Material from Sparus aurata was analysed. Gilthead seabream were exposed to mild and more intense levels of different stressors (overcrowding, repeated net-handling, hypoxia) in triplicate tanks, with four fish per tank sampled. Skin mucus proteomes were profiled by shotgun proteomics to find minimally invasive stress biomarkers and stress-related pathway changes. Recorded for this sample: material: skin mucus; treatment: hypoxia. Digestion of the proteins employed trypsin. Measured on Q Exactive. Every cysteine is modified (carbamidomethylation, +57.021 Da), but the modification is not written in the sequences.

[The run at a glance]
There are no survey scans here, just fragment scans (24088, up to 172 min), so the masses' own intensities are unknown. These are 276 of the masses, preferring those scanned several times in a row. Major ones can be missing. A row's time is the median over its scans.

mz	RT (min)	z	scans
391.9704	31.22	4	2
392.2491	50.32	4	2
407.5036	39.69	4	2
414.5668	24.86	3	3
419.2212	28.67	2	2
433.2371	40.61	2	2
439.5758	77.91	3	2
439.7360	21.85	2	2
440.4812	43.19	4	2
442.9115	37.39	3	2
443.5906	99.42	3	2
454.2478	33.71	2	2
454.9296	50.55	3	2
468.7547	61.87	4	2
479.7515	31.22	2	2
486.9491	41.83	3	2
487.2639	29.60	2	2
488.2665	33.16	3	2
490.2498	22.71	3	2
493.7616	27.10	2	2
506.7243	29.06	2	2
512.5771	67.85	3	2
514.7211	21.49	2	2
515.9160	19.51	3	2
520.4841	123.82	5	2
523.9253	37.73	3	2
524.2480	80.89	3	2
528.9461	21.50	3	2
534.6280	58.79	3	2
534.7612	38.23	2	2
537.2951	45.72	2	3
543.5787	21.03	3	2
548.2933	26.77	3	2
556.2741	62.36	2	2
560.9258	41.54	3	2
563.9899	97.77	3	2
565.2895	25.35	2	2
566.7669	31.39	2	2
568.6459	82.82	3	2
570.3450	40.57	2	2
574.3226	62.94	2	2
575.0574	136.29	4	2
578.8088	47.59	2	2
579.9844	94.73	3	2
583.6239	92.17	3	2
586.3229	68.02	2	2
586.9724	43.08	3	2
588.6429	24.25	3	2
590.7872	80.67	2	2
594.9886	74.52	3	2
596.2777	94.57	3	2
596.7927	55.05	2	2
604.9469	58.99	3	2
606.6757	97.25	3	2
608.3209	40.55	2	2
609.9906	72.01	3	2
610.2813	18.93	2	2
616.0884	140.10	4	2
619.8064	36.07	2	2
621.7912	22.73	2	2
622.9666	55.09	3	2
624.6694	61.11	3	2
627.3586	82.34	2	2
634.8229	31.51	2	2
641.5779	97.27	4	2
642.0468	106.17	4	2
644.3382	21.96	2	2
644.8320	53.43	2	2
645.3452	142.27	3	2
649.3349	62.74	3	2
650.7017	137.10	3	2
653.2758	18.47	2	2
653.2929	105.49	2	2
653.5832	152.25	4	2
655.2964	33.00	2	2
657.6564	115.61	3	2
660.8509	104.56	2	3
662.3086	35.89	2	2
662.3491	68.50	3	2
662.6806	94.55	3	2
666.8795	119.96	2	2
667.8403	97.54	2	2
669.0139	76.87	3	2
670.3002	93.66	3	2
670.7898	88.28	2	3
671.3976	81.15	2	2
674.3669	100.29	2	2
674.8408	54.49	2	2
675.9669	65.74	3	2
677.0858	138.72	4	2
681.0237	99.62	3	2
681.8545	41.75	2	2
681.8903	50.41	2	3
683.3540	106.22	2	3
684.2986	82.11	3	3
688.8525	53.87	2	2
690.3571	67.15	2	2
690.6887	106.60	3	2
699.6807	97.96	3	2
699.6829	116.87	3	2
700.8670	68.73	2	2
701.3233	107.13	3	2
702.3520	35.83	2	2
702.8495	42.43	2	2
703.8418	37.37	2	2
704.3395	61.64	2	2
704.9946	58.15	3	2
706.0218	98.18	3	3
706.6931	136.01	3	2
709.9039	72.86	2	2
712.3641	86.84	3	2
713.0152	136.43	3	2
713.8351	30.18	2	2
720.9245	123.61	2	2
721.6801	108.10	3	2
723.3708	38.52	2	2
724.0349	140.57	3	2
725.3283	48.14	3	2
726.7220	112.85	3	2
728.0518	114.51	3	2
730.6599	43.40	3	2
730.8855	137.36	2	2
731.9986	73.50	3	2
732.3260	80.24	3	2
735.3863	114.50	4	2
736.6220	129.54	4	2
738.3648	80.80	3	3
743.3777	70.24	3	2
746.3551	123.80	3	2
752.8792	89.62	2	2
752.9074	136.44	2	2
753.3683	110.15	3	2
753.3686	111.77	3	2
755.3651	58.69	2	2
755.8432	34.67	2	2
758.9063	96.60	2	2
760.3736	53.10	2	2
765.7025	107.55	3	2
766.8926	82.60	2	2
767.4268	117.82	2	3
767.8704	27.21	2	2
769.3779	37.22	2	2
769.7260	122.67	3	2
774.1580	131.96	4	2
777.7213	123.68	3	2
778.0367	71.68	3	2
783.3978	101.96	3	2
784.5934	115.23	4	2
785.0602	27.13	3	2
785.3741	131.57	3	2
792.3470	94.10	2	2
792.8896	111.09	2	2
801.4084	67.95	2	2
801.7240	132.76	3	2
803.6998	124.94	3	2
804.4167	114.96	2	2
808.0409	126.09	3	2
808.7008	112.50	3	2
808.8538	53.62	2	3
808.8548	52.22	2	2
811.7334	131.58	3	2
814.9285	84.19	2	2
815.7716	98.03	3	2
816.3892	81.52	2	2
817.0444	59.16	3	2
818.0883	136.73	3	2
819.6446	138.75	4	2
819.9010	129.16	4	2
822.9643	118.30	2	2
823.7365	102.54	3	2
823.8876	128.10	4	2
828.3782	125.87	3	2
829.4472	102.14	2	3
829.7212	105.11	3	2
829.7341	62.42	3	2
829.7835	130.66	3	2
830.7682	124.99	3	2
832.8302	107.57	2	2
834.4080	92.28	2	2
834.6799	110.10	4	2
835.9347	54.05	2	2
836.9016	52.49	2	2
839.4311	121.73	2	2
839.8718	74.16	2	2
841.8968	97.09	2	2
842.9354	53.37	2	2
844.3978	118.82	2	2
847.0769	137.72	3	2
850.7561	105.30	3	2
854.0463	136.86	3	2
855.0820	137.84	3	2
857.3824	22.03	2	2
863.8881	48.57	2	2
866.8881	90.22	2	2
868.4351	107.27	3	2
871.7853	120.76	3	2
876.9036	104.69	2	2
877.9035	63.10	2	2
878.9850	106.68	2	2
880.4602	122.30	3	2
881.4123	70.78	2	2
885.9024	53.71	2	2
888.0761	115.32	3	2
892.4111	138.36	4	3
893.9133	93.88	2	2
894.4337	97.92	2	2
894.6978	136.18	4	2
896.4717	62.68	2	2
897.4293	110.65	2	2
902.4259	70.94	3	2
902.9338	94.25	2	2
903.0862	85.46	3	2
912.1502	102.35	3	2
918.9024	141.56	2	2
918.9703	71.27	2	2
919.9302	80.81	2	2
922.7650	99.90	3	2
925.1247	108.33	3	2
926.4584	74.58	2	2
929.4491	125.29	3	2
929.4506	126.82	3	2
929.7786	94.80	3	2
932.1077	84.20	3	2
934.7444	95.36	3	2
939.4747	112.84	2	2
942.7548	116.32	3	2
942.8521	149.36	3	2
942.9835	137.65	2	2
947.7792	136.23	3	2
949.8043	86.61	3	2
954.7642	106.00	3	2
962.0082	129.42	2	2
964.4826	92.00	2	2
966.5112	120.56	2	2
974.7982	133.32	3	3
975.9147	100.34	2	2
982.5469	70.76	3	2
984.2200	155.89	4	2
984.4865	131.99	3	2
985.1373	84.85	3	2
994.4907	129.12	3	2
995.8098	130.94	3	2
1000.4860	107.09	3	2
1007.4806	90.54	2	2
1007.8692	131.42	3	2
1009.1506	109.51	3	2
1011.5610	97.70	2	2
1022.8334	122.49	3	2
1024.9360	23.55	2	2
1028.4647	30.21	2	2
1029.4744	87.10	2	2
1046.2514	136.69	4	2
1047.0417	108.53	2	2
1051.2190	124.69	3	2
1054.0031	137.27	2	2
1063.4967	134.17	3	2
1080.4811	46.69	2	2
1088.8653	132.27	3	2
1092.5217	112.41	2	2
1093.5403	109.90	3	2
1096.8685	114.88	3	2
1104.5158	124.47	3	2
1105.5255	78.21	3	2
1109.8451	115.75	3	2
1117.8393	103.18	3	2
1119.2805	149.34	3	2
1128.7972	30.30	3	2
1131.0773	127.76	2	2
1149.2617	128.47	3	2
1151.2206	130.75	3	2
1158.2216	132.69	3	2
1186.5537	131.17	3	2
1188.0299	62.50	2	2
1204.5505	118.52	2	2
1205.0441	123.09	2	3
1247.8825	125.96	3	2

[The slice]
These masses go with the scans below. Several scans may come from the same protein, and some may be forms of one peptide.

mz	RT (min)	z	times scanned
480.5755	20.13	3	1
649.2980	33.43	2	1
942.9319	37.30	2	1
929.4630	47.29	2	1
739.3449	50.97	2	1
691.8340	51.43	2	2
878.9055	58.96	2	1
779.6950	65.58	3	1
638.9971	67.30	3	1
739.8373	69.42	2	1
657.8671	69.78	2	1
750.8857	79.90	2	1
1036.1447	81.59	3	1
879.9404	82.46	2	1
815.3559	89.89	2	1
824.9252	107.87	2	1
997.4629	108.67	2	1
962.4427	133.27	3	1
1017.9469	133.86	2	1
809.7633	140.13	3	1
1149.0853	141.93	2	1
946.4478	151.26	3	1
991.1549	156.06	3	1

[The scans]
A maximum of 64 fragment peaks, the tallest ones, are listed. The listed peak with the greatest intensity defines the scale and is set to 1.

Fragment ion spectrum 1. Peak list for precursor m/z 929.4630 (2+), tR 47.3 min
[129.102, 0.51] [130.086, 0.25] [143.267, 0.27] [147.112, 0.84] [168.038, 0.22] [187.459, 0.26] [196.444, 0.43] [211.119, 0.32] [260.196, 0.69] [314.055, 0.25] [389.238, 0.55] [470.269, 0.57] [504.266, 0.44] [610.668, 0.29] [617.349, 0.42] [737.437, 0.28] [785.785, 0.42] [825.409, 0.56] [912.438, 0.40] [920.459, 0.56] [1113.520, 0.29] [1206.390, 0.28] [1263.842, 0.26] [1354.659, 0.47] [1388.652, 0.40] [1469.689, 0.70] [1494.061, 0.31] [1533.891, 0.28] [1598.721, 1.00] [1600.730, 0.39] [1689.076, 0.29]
Matched peaks:
147.112  y1
260.196  y2
389.238  y3
504.266  y4
617.349  y5
1388.652  y12
470.269  b4
825.409  b7
912.438  b8
1113.520  b10
1354.659  b12
1469.689  b13
1598.721  b14
129.102  y1-18
130.086  y1-17
211.119  b2-17
920.459  prec-18(2+)
Shortlist: {"ARLEPEESNSQLDELK": "99%"}
Source protein: Osteoclast-stimulating factor 1 (CD2AP, A0A671TZT2)

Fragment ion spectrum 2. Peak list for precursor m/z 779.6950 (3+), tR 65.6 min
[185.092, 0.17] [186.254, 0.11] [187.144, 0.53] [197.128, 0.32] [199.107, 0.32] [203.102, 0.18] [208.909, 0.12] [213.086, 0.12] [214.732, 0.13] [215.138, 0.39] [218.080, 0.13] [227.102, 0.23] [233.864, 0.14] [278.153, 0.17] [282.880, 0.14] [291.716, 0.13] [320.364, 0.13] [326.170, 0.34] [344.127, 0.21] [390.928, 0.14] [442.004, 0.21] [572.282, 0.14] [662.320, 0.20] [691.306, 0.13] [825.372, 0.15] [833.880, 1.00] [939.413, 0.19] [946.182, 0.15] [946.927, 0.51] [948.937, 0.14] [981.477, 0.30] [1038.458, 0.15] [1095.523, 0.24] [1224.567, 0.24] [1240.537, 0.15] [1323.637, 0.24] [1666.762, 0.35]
Matched peaks:
278.153  y2
981.477  y8
1095.523  y9
1224.567  y10
1323.637  y11
662.320  y11(2+)
1666.762  y14
833.880  y14(2+)
946.927  y16(2+)
215.138  b2
948.937  b17(2+)
825.372  y14-17(2+)
197.128  b2-18
326.170  b3-18
187.144  a2
199.107  TP internal
227.102  PE internal
344.127  PMD internal
Shortlist: {"LTETPEPMDVENPERTGYMK": "90%"}
Source protein: Signal transducer and activator of transcription (STAT1, A0A671XHP9)

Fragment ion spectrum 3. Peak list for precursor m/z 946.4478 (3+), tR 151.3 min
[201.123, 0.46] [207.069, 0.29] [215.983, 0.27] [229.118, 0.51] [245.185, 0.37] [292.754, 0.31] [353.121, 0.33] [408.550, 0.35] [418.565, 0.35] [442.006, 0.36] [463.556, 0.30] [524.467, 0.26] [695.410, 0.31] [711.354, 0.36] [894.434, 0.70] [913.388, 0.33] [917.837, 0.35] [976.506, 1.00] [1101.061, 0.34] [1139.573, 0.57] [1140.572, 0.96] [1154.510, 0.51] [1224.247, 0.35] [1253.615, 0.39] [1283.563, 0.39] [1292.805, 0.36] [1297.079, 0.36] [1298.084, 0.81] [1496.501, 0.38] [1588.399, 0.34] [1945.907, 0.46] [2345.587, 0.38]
Matched peaks:
245.185  y2
894.434  y8
1154.510  y10
1283.563  y11
976.506  b8
1139.573  b9
1253.615  b10
1297.079  b22(2+)
Shortlist: {"TLRDIETFYNTTVEEMPMNVADLL with a sodium ion in place of a proton (+21.982 Da); the site is not settled": "40%"}
Source protein: RNA helicase (LOC115589498, A0A671XKQ0), if the peptide is right

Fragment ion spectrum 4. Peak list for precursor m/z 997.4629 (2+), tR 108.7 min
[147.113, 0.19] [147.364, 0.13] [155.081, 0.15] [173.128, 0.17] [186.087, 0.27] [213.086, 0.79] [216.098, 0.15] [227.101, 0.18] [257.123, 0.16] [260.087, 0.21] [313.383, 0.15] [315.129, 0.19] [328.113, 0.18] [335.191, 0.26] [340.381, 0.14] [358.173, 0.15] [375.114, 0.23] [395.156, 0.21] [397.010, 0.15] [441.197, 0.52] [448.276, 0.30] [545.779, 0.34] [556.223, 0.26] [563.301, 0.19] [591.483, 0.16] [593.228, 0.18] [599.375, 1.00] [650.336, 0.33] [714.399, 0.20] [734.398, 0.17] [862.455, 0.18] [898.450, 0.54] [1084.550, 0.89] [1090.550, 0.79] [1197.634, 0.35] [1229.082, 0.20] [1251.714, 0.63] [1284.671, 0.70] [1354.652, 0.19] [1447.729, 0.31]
Matched peaks:
147.113  y1
335.191  y3
448.276  y4
563.301  y5
650.336  y6
898.450  y8
1084.550  y10
1197.634  y11
1284.671  y12
1447.729  y13
155.081  b2-18
260.087  DSG internal
375.114  DSGD internal
Shortlist: {"ATDSGDYSISVTFSDLSTK": "99%"}
Source protein: Carcinoembryonic antigen-related cell adhesion molecule 20-like (LOC115577700, A0A671TXM6)

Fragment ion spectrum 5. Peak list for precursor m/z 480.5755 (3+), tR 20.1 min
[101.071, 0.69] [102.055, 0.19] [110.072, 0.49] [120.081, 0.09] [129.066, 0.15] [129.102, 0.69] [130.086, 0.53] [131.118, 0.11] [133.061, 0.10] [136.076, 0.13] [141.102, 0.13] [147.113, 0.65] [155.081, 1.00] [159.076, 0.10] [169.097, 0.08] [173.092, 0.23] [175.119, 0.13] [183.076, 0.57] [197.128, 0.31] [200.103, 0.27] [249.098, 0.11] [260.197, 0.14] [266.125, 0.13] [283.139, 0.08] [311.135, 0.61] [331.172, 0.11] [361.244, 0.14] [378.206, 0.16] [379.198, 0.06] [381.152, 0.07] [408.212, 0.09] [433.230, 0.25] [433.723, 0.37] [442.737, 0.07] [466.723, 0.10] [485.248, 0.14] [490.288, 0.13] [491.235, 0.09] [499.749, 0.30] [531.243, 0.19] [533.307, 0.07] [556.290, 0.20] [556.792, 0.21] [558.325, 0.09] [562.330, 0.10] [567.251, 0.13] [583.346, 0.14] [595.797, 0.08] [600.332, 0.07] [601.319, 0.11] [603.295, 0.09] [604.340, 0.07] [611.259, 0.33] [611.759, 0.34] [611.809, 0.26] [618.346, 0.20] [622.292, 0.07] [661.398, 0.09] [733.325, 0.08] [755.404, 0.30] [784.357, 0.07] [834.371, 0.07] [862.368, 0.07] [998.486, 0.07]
Matched peaks:
147.113  y1
260.197  y2
361.244  y3
490.288  y4
618.346  y5
755.404  y6
378.206  y6(2+)
998.486  y8
499.749  y8(2+)
556.290  y9(2+)
129.102  y1-18
130.086  y1-17
600.332  y5-18
601.319  y5-17
433.230  y7-18(2+)
433.723  y7-17(2+)
491.235  y8-17(2+)
611.809  y10-17(2+)
183.076  b2-18
311.135  b3-18
102.055  a1
173.092  a2
200.103  AQ internal
266.125  QH internal
381.152  DQH internal
101.071  imm. Q
110.072  imm. H
556.792  y9(2+) M+1
Shortlist: {"EAQLDQHQETIK": "99%"}
Source protein: Golgin A4 (GOLGA4, A0A671YR02)

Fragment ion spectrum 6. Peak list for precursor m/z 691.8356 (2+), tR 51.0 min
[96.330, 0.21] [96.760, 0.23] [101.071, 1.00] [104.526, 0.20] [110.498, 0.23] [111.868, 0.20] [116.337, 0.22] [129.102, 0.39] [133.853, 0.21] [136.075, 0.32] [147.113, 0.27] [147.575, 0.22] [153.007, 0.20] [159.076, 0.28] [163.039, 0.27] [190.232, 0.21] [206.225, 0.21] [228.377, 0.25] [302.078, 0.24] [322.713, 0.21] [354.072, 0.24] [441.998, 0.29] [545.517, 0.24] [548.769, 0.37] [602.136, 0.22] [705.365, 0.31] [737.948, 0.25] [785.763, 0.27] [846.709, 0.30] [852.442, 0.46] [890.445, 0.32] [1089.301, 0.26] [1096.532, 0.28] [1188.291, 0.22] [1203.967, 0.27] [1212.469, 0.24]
Matched peaks:
147.113  y1
852.442  y7
1096.532  y9
548.769  y9(2+)
159.076  b2
129.102  y1-18
101.071  imm. Q
136.075  imm. Y
Shortlist: {"TGQPM[+15.9949]INIYSDK": "90%"}
Source protein: TAF15 RNA polymerase II, TATA box binding protein (TBP)-associated factor (taf15, A0A671WAD5)

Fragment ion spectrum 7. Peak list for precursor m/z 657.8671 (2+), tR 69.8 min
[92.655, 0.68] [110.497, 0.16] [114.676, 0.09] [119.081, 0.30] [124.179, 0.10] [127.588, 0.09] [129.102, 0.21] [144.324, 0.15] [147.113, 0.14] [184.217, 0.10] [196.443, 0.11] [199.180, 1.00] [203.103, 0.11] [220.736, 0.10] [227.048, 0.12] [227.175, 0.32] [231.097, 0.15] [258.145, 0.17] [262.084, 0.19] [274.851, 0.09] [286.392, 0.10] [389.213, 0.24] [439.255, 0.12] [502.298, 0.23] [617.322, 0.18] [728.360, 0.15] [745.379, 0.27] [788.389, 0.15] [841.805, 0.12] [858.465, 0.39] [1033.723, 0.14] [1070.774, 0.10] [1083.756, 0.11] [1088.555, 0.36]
Matched peaks:
147.113  y1
389.213  y3
502.298  y4
617.322  y5
745.379  y6
858.465  y7
1088.555  y9
227.175  b2
129.102  y1-18
258.145  y2-17
728.360  y6-17
439.255  b4-18
199.180  a2
203.103  TE-28 internal
231.097  TE internal
Shortlist: {"LITELQDLNQK": "80%", "LLTELQDLNQK": "15%"}
The I/L forms fit the peaks equally well.
Source protein: Kinesin-like protein (KIF5B, A0A671WMP3)

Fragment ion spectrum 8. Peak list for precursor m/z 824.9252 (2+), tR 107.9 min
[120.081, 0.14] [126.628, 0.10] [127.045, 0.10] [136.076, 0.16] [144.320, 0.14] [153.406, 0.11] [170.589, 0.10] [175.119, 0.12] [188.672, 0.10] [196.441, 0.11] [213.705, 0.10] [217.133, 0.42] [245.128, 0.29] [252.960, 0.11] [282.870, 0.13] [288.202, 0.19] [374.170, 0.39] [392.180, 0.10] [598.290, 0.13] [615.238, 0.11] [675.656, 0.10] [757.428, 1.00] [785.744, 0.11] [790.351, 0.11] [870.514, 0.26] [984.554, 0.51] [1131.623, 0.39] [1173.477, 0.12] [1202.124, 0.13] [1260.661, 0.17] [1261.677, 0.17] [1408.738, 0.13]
Matched peaks:
175.119  y1
288.202  y2
757.428  y7
870.514  y8
984.554  y9
1131.623  y10
1260.661  y11
217.133  PF-28 internal
245.128  PF internal
374.170  PFE internal
120.081  imm. F
Shortlist: {"GSPFEFNIGQGQVIR": "99%"}
Source protein: peptidylprolyl isomerase (LOC115572251, A0A671TUY9)

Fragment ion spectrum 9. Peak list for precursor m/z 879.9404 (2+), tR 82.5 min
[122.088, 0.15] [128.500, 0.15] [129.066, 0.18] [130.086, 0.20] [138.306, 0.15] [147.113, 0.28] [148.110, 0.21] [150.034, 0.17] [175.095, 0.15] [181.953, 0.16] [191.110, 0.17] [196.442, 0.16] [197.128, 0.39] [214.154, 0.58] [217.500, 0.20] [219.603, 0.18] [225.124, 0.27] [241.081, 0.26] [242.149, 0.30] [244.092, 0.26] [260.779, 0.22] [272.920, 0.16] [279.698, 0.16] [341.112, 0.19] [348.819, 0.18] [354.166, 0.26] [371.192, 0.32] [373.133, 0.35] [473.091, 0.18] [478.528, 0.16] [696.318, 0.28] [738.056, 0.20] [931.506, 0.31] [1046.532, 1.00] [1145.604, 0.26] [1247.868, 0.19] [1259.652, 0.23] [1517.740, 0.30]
Matched peaks:
147.113  y1
931.506  y8
1046.532  y9
1145.604  y10
1259.652  y11
1517.740  y13
242.149  b2
371.192  b3
130.086  y1-17
225.124  b2-17
354.166  b3-17
696.318  b6-17
214.154  a2
244.092  EN internal
373.133  EEN internal
Shortlist: {"QLEENVDSLNEELVK": "99%"}
Source protein: Kinesin-like protein (KIF5B, A0A671WMP3)

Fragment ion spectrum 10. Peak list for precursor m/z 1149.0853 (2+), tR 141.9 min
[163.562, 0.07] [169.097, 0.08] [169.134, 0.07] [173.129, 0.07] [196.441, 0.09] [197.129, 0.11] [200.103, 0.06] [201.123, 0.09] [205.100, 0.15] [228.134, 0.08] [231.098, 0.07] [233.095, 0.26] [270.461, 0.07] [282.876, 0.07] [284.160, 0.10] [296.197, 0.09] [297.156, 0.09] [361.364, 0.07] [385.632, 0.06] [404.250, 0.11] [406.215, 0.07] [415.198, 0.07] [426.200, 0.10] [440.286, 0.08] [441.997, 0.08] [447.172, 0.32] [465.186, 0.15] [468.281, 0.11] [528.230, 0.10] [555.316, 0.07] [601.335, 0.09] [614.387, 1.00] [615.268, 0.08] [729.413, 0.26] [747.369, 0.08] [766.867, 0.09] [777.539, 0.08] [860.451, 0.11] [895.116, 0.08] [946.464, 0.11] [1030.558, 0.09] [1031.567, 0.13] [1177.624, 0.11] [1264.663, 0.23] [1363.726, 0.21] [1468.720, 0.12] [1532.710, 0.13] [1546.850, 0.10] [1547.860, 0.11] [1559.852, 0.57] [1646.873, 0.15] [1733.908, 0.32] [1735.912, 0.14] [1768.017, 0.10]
Matched peaks:
404.250  y4
614.387  y6
729.413  y7
860.451  y8
1030.558  y10
1177.624  y11
1264.663  y12
1363.726  y13
1559.852  y15
1646.873  y16
1733.908  y17
233.095  b2
465.186  b4
447.172  b4-18
205.100  a2
169.134  PV-28 internal
173.129  TV-28 internal
197.129  PV internal
201.123  TV internal
284.160  SPV internal
296.197  PVV internal
468.281  PITGV internal
601.335  PVVSFA internal
Shortlist: {"TMMTVSSPVVSFAVMDPITGVK": "99%"}
Source protein: Carcinoembryonic antigen-related cell adhesion molecule 20-like (LOC115577700, A0A671TXM6)

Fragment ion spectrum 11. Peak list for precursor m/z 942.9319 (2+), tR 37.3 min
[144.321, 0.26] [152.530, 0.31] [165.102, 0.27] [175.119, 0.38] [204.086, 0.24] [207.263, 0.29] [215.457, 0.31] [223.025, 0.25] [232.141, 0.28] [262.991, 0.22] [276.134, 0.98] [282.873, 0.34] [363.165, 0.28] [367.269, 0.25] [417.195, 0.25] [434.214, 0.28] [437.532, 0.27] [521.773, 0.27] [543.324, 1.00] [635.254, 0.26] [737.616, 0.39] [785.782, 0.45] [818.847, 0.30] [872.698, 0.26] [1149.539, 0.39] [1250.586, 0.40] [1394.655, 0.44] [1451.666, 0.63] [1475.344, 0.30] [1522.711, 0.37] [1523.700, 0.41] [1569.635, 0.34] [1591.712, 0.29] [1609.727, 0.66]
Matched peaks:
175.119  y1
232.141  y2
543.324  y5
1149.539  y11
1250.586  y12
1451.666  y15
1522.711  y16
1609.727  y17
276.134  b2
363.165  b3
1591.712  y17-18
Shortlist: {"FQSAGGSTDESSSTPTIGR": "99%"}
Source protein: FYN-binding protein 1-like (fyb1b, A0A671XXE0)

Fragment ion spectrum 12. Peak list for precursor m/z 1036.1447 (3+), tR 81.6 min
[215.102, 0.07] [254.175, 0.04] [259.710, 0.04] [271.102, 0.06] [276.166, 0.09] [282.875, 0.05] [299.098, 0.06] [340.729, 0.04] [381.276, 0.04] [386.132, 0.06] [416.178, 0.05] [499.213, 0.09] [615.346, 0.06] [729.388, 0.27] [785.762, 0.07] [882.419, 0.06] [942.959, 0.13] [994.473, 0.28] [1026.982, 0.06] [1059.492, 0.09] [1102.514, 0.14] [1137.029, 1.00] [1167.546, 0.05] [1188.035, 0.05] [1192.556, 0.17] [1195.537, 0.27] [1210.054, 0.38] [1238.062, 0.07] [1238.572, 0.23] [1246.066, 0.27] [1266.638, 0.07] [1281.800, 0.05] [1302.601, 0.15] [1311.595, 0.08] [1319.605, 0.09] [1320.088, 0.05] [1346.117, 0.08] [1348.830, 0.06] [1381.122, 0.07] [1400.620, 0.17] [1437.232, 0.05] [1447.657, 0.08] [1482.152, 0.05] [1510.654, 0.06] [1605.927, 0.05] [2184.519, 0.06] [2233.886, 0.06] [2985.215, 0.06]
Matched peaks:
276.166  y2
615.346  y5
729.388  y6
1192.556  y10
994.473  y17(2+)
1102.514  y19(2+)
1195.537  y21(2+)
1246.066  y22(2+)
1302.601  y23(2+)
1346.117  y24(2+)
215.102  b2
416.178  b4
1381.122  y25-17(2+)
Shortlist: {"VDNSSLTGESEPQTRTPDFSNDNPLETR": "90%"}
Source protein: Sodium/potassium-transporting ATPase subunit alpha (ATP1A1, A0A671YXN3)

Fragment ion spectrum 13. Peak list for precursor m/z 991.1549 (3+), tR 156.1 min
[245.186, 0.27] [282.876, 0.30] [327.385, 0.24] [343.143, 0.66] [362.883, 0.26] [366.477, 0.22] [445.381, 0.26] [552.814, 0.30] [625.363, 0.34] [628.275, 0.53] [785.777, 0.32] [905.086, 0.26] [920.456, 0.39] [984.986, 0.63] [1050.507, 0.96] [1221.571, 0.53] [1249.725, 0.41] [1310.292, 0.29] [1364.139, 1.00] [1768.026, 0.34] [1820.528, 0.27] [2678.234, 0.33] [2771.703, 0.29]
Matched peaks:
245.186  y2
920.456  b15(2+)
984.986  b16(2+)
1050.507  b17(2+)
1221.571  b20(2+)
1364.139  b23(2+)
343.143  PMN internal
628.275  PMNVAD internal
Shortlist: {"RTLRDIETFYNTTVEEMPMNVADLL": "60%"}
Source protein: RNA helicase (LOC115589498, A0A671XKQ0), if the peptide is right

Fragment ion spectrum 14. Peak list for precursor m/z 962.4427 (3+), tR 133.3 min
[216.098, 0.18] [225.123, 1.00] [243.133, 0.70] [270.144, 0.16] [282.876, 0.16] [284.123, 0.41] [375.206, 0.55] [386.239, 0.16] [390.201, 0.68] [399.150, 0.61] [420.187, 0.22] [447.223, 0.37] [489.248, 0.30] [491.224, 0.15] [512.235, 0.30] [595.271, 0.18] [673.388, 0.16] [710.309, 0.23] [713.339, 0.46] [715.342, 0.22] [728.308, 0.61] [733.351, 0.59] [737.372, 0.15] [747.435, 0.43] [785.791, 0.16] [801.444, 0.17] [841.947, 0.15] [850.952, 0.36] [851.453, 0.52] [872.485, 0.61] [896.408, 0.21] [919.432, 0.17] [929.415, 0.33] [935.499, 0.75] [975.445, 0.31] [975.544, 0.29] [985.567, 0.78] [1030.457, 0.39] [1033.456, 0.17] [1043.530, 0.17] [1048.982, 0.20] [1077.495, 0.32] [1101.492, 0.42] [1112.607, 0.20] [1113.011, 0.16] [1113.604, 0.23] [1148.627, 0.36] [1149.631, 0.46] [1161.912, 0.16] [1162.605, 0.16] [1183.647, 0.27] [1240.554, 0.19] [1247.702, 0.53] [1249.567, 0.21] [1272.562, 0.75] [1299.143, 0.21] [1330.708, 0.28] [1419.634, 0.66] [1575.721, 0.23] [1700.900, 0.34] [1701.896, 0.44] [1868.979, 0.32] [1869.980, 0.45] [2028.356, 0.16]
Matched peaks:
375.206  y3
489.248  y4
713.339  y6
929.415  y8
1030.457  y9
1101.492  y10
1272.562  y12
1419.634  y13
1575.721  y15
243.133  b2
390.201  b3
447.223  b4
733.351  b7
225.123  b2-18
715.342  b7-18
919.432  b9-18
1077.495  b11-18
216.098  GTG internal
420.187  FGTN internal
Shortlist: {"[+42.0106]-SLFGTNAGFGTGGTGVFGNATTDSHNPMK": "90%"}
Source protein: Rae1 protein homolog (RAE1, A0A671TL94)
Probably mixed in: KGSITSVQAIYVPADDLTDPAPATTFAHLDATTVLSR, charge 4, m/z 961.50; its peaks: b4 386.239, b7 673.388, y7 747.435, b8 801.444, b9 872.485, y9 975.544, b10 985.567, y10 1112.607, b11 1148.627, y11 1183.647, b12 1247.702, y12 1330.708, y16 1700.900, y18 1868.979

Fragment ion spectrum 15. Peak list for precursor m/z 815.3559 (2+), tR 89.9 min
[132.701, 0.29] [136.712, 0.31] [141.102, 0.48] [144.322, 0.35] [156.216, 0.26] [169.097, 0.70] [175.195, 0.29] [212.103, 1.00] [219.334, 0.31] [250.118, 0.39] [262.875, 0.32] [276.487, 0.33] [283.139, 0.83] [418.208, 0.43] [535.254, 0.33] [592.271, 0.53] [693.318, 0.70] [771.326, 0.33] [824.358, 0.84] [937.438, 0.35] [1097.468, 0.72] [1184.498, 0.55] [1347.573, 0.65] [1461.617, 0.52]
Matched peaks:
535.254  y4
592.271  y5
693.318  y6
824.358  y7
937.438  y8
1097.468  y9
1184.498  y10
1347.573  y11
1461.617  y12
169.097  b2
283.139  b3
771.326  y13-17(2+)
141.102  a2
212.103  PN internal
Shortlist: {"APNYSCIMTGSWDK": "99%"}
Source protein: Rae1 protein homolog (RAE1, A0A671TL94)

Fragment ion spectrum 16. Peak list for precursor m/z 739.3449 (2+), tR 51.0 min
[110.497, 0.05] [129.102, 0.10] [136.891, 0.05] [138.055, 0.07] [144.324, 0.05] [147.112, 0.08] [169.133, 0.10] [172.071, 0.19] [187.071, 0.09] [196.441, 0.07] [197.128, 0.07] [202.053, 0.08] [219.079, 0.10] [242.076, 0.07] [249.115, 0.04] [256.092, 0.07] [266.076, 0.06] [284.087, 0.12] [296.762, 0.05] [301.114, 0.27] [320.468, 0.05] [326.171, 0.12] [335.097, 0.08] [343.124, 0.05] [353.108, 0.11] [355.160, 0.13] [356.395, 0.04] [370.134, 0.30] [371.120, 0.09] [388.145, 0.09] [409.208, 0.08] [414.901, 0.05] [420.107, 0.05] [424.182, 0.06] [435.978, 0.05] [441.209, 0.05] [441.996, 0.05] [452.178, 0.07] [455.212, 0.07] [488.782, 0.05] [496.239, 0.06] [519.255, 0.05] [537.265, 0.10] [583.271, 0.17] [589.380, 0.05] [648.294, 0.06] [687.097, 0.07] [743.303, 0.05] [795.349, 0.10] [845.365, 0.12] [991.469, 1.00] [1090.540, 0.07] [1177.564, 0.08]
Matched peaks:
147.112  y1
409.208  y3
537.265  y4
795.349  y6
991.469  y8
496.239  y8(2+)
1090.540  y9
1177.564  y10
172.071  b2
301.114  b3
388.145  b4
129.102  y1-18
519.255  y4-18
648.294  y5-18
284.087  b3-17
370.134  b4-18
371.120  b4-17
169.133  VP-28 internal
187.071  GE internal
197.128  VP internal
326.171  PVE internal
455.212  PVEE internal
583.271  PVEEQ internal
Shortlist: {"NGESVPVEEQFDK": "99%"}
Source protein: Kinesin-like protein (KIF5B, A0A671WMP3)

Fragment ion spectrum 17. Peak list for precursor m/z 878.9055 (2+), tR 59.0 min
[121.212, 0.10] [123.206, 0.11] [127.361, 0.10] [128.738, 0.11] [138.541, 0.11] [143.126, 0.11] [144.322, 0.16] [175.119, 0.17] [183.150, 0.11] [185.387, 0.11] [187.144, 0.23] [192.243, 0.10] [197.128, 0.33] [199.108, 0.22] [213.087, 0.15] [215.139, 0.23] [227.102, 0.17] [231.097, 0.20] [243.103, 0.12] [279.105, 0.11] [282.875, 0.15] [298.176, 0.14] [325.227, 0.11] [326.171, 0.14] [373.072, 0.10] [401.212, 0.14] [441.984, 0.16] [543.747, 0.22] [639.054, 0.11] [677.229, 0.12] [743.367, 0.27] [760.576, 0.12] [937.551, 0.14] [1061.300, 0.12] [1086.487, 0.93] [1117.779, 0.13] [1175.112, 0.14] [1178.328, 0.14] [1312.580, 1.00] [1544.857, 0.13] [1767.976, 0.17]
Relative to scan 2, the neutral mass is about 580.27 Da lighter. The peaks in common include that scan's b2. Shifted by that mass, divided by the ion's charge: scan 2's y8 to 401.212 (y3 here), y11 to 743.367 (y6 here), y14 to 1086.487 (y9 here), y14(2+) to 543.747 (y9(2+) here).
Matched peaks:
175.119  y1
401.212  y3
743.367  y6
1086.487  y9
543.747  y9(2+)
1312.580  y11
215.139  b2
197.128  b2-18
326.171  b3-18
187.144  a2
199.108  TP internal
213.087  TE-18 internal
227.102  PE internal
231.097  TE internal
Shortlist: {"LTETPEPMDVENPER": "90%"}
Source protein: Signal transducer and activator of transcription (STAT1, A0A671XHP9)

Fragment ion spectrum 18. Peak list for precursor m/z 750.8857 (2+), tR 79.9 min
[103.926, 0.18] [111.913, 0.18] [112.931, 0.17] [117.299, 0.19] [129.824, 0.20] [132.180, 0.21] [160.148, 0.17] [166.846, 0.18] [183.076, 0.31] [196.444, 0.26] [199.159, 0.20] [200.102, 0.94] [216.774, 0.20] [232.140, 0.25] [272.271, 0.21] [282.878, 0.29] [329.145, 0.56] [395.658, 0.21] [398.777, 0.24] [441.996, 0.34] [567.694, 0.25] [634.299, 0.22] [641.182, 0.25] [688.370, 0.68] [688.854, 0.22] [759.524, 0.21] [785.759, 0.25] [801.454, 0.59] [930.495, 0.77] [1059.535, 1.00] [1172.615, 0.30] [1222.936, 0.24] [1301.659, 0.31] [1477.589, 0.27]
Matched peaks:
232.140  y2
688.370  y6
801.454  y7
930.495  y8
1059.535  y9
1172.615  y10
1301.659  y11
200.102  b2
329.145  b3
183.076  b2-17
Shortlist: {"AQELEEISQQLGR": "99%"}
Source protein: Golgin A4 (GOLGA4, A0A671YR02)

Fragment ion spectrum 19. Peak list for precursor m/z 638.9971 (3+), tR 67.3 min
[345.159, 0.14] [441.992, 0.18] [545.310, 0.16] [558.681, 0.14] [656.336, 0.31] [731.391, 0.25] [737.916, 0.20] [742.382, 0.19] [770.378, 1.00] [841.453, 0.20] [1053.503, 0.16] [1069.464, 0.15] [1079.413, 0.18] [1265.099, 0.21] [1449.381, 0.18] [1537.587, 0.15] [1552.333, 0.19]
Matched peaks:
731.391  y6
656.336  b5
770.378  b6
1053.503  b9-18
742.382  a6
Shortlist: {"RQLEENVDSLNEELVK": "60%"}
Source protein: Kinesin-like protein (KIF5B, A0A671WMP3), if the peptide is right

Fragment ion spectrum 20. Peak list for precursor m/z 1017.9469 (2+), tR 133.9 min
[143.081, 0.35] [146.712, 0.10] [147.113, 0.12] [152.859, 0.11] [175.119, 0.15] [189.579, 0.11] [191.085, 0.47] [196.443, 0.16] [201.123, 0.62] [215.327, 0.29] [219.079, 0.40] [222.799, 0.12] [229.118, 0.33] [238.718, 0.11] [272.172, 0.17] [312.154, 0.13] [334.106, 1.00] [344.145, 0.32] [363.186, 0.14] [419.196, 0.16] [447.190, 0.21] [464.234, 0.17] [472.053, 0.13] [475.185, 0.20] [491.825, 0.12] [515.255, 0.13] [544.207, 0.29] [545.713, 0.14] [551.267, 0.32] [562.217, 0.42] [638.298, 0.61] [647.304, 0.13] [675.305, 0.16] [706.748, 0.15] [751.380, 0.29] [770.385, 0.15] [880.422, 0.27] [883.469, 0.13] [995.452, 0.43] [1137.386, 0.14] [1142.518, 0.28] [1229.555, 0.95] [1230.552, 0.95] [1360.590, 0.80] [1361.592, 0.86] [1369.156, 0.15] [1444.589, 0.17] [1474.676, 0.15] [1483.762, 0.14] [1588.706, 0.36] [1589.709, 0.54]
Matched peaks:
147.113  y1
363.186  y3
464.234  y4
551.267  y5
638.298  y6
751.380  y7
880.422  y8
995.452  y9
1142.518  y10
1229.555  y11
1360.590  y12
1588.706  y14
219.079  b2
334.106  b3
447.190  b4
562.217  b5
675.305  b6
544.207  b5-18
191.085  a2
419.196  a4
647.304  a6
201.123  LS internal
229.118  DI internal
344.145  DID internal
475.185  MDID internal
1230.552  y11 M+1
1361.592  y12 M+1
1589.709  y14 M+1
Shortlist: {"SMDIDLMSFDELSSTSEK": "99%"}
Source protein: Osteoclast-stimulating factor 1 (CD2AP, A0A671TZT2)

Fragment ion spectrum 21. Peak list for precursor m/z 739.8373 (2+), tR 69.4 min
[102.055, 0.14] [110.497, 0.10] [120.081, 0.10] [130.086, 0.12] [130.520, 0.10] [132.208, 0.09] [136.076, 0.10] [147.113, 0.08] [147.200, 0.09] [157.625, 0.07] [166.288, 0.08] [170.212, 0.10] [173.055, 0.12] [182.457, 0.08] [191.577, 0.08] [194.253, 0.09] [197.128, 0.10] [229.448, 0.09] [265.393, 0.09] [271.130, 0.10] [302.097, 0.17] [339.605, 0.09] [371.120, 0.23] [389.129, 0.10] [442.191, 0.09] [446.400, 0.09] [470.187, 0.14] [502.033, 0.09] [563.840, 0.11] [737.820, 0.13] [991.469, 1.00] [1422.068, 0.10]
Relative to scan 16, the neutral mass is about 0.98 Da heavier. Shared peaks include scan 16's y1 and y8. Shifted by that mass: that scan's b2 to 173.055, b3 to 302.097, b4 to 389.129.
Matched peaks:
147.113  y1
991.469  y8
173.055  b2
302.097  b3
389.129  b4
130.086  y1-17
371.120  b4-18
470.187  b5-18
197.128  VP internal
102.055  imm. E
120.081  imm. F
Shortlist: {"N[+0.9840]GESVPVEEQFDK": "90%"}
Source protein: Kinesin-like protein (KIF5B, A0A671WMP3)

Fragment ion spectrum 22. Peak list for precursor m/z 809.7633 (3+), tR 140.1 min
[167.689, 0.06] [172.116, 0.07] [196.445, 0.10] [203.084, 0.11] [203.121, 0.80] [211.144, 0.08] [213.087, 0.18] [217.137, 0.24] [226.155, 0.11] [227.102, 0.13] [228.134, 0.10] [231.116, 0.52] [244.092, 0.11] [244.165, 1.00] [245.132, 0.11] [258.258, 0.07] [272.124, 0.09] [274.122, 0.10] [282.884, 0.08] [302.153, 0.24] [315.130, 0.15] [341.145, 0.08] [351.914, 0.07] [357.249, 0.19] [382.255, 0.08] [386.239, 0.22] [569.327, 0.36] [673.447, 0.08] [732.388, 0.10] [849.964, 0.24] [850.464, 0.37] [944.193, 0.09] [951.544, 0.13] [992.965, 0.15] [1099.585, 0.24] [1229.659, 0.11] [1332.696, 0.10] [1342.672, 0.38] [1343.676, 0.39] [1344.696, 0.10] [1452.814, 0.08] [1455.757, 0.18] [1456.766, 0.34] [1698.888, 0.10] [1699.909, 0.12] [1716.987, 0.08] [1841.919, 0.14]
Matched peaks:
244.165  y2
357.249  y3
569.327  y5
732.388  y6
849.964  y14(2+)
231.116  b2
302.153  b3
226.155  y2-18
1841.919  b16-17
203.121  a2
203.084  MA internal
211.144  IP internal
213.087  PD internal
227.102  PE internal
228.134  NI internal
244.092  EN internal
272.124  AAE internal
274.122  MAA internal
315.130  AEN internal
341.145  PEN internal
850.464  y14(2+) M+1
Shortlist: {"VMAAENIPENPLRFLYPDIPK": "90%"}
Source protein: Signal transducer and activator of transcription (STAT1, A0A671XHP9)

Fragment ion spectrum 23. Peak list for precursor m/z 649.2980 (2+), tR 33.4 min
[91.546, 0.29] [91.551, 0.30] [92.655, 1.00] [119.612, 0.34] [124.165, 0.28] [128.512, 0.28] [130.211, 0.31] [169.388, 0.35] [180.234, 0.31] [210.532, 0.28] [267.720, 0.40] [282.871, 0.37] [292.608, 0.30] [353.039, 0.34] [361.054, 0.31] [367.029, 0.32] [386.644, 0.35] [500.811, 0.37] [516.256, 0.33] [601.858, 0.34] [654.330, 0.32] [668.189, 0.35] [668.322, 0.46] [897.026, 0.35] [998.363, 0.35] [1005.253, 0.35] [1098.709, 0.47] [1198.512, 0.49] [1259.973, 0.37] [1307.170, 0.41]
Matched peaks:
668.322  y6
1198.512  y12
Shortlist: {"VGGDSDVTFEGSK": "60%"}
Source protein: Ubiquitin carboxyl-terminal hydrolase 47 (USP47, A0A671XKR2), if the peptide is right

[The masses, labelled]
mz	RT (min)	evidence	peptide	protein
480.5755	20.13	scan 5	EAQLDQHQETIK	GOLGA4
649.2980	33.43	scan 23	VGGDSDVTFEGSK (uncertain)	USP47, if the peptide is right
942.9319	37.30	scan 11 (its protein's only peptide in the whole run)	FQSAGGSTDESSSTPTIGR	fyb1b (rests on one peptide)
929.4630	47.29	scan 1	ARLEPEESNSQLDELK	CD2AP
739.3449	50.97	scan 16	NGESVPVEEQFDK	KIF5B
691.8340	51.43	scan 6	TGQPM[+15.9949]INIYSDK	taf15
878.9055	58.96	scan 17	LTETPEPMDVENPER	STAT1
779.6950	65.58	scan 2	LTETPEPMDVENPERTGYMK	STAT1
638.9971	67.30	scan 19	RQLEENVDSLNEELVK (uncertain)	KIF5B, if the peptide is right
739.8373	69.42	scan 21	N[+0.9840]GESVPVEEQFDK	KIF5B
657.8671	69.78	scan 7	LITELQDLNQK (I or L uncertain)	KIF5B
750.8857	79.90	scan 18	AQELEEISQQLGR	GOLGA4
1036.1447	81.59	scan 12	VDNSSLTGESEPQTRTPDFSNDNPLETR	ATP1A1
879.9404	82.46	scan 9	QLEENVDSLNEELVK	KIF5B
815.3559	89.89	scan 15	APNYSCIMTGSWDK	RAE1
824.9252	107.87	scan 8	GSPFEFNIGQGQVIR	peptidylprolyl isomerase (A0A671TUY9)
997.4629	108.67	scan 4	ATDSGDYSISVTFSDLSTK	Carcinoembryonic antigen-related cell adhesion molecule 20-like (A0A671TXM6)
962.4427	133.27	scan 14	[+42.0106]-SLFGTNAGFGTGGTGVFGNATTDSHNPMK	RAE1
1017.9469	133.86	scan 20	SMDIDLMSFDELSSTSEK	CD2AP
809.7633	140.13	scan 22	VMAAENIPENPLRFLYPDIPK	STAT1
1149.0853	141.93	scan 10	TMMTVSSPVVSFAVMDPITGVK	Carcinoembryonic antigen-related cell adhesion molecule 20-like (A0A671TXM6)
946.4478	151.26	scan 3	TLRDIETFYNTTVEEMPMNVADLL plus a sodium ion in place of a proton (+21.982 Da), site not determined (only a guess)	RNA helicase (A0A671XKQ0), if the peptide is right
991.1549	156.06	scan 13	RTLRDIETFYNTTVEEMPMNVADLL (uncertain)	RNA helicase (A0A671XKQ0), if the peptide is right

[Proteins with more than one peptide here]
- Scans 1 and 20: 2 peptides of Osteoclast-stimulating factor 1 (CD2AP, A0A671TZT2). These scans cover residues 471-488 and 583-598 of its 650 residues.
- Scans 2, 17 and 22: 3 peptides of Signal transducer and activator of transcription (STAT1, A0A671XHP9). These scans cover residues 649-669 and 680-699 of its 763 residues.
- Scans 4 and 10: 2 peptides of Carcinoembryonic antigen-related cell adhesion molecule 20-like (LOC115577700, A0A671TXM6). These scans cover residues 100-118 and 303-324 of its 540 residues.
- Scans 5 and 18: 2 peptides of Golgin A4 (GOLGA4, A0A671YR02). These scans cover residues 1082-1094 and 1705-1716 of its 2044 residues.
- Scans 7, 9, 16 and 21: 3 peptides of Kinesin-like protein (KIF5B, A0A671WMP3). These scans cover residues 370-382, 659-673 and 727-737 of its 963 residues. Scan 19 may belong here too.
- Scans 14 and 15: 2 peptides of Rae1 protein homolog (RAE1, A0A671TL94). These scans cover residues 2-30 and 138-151 of its 368 residues.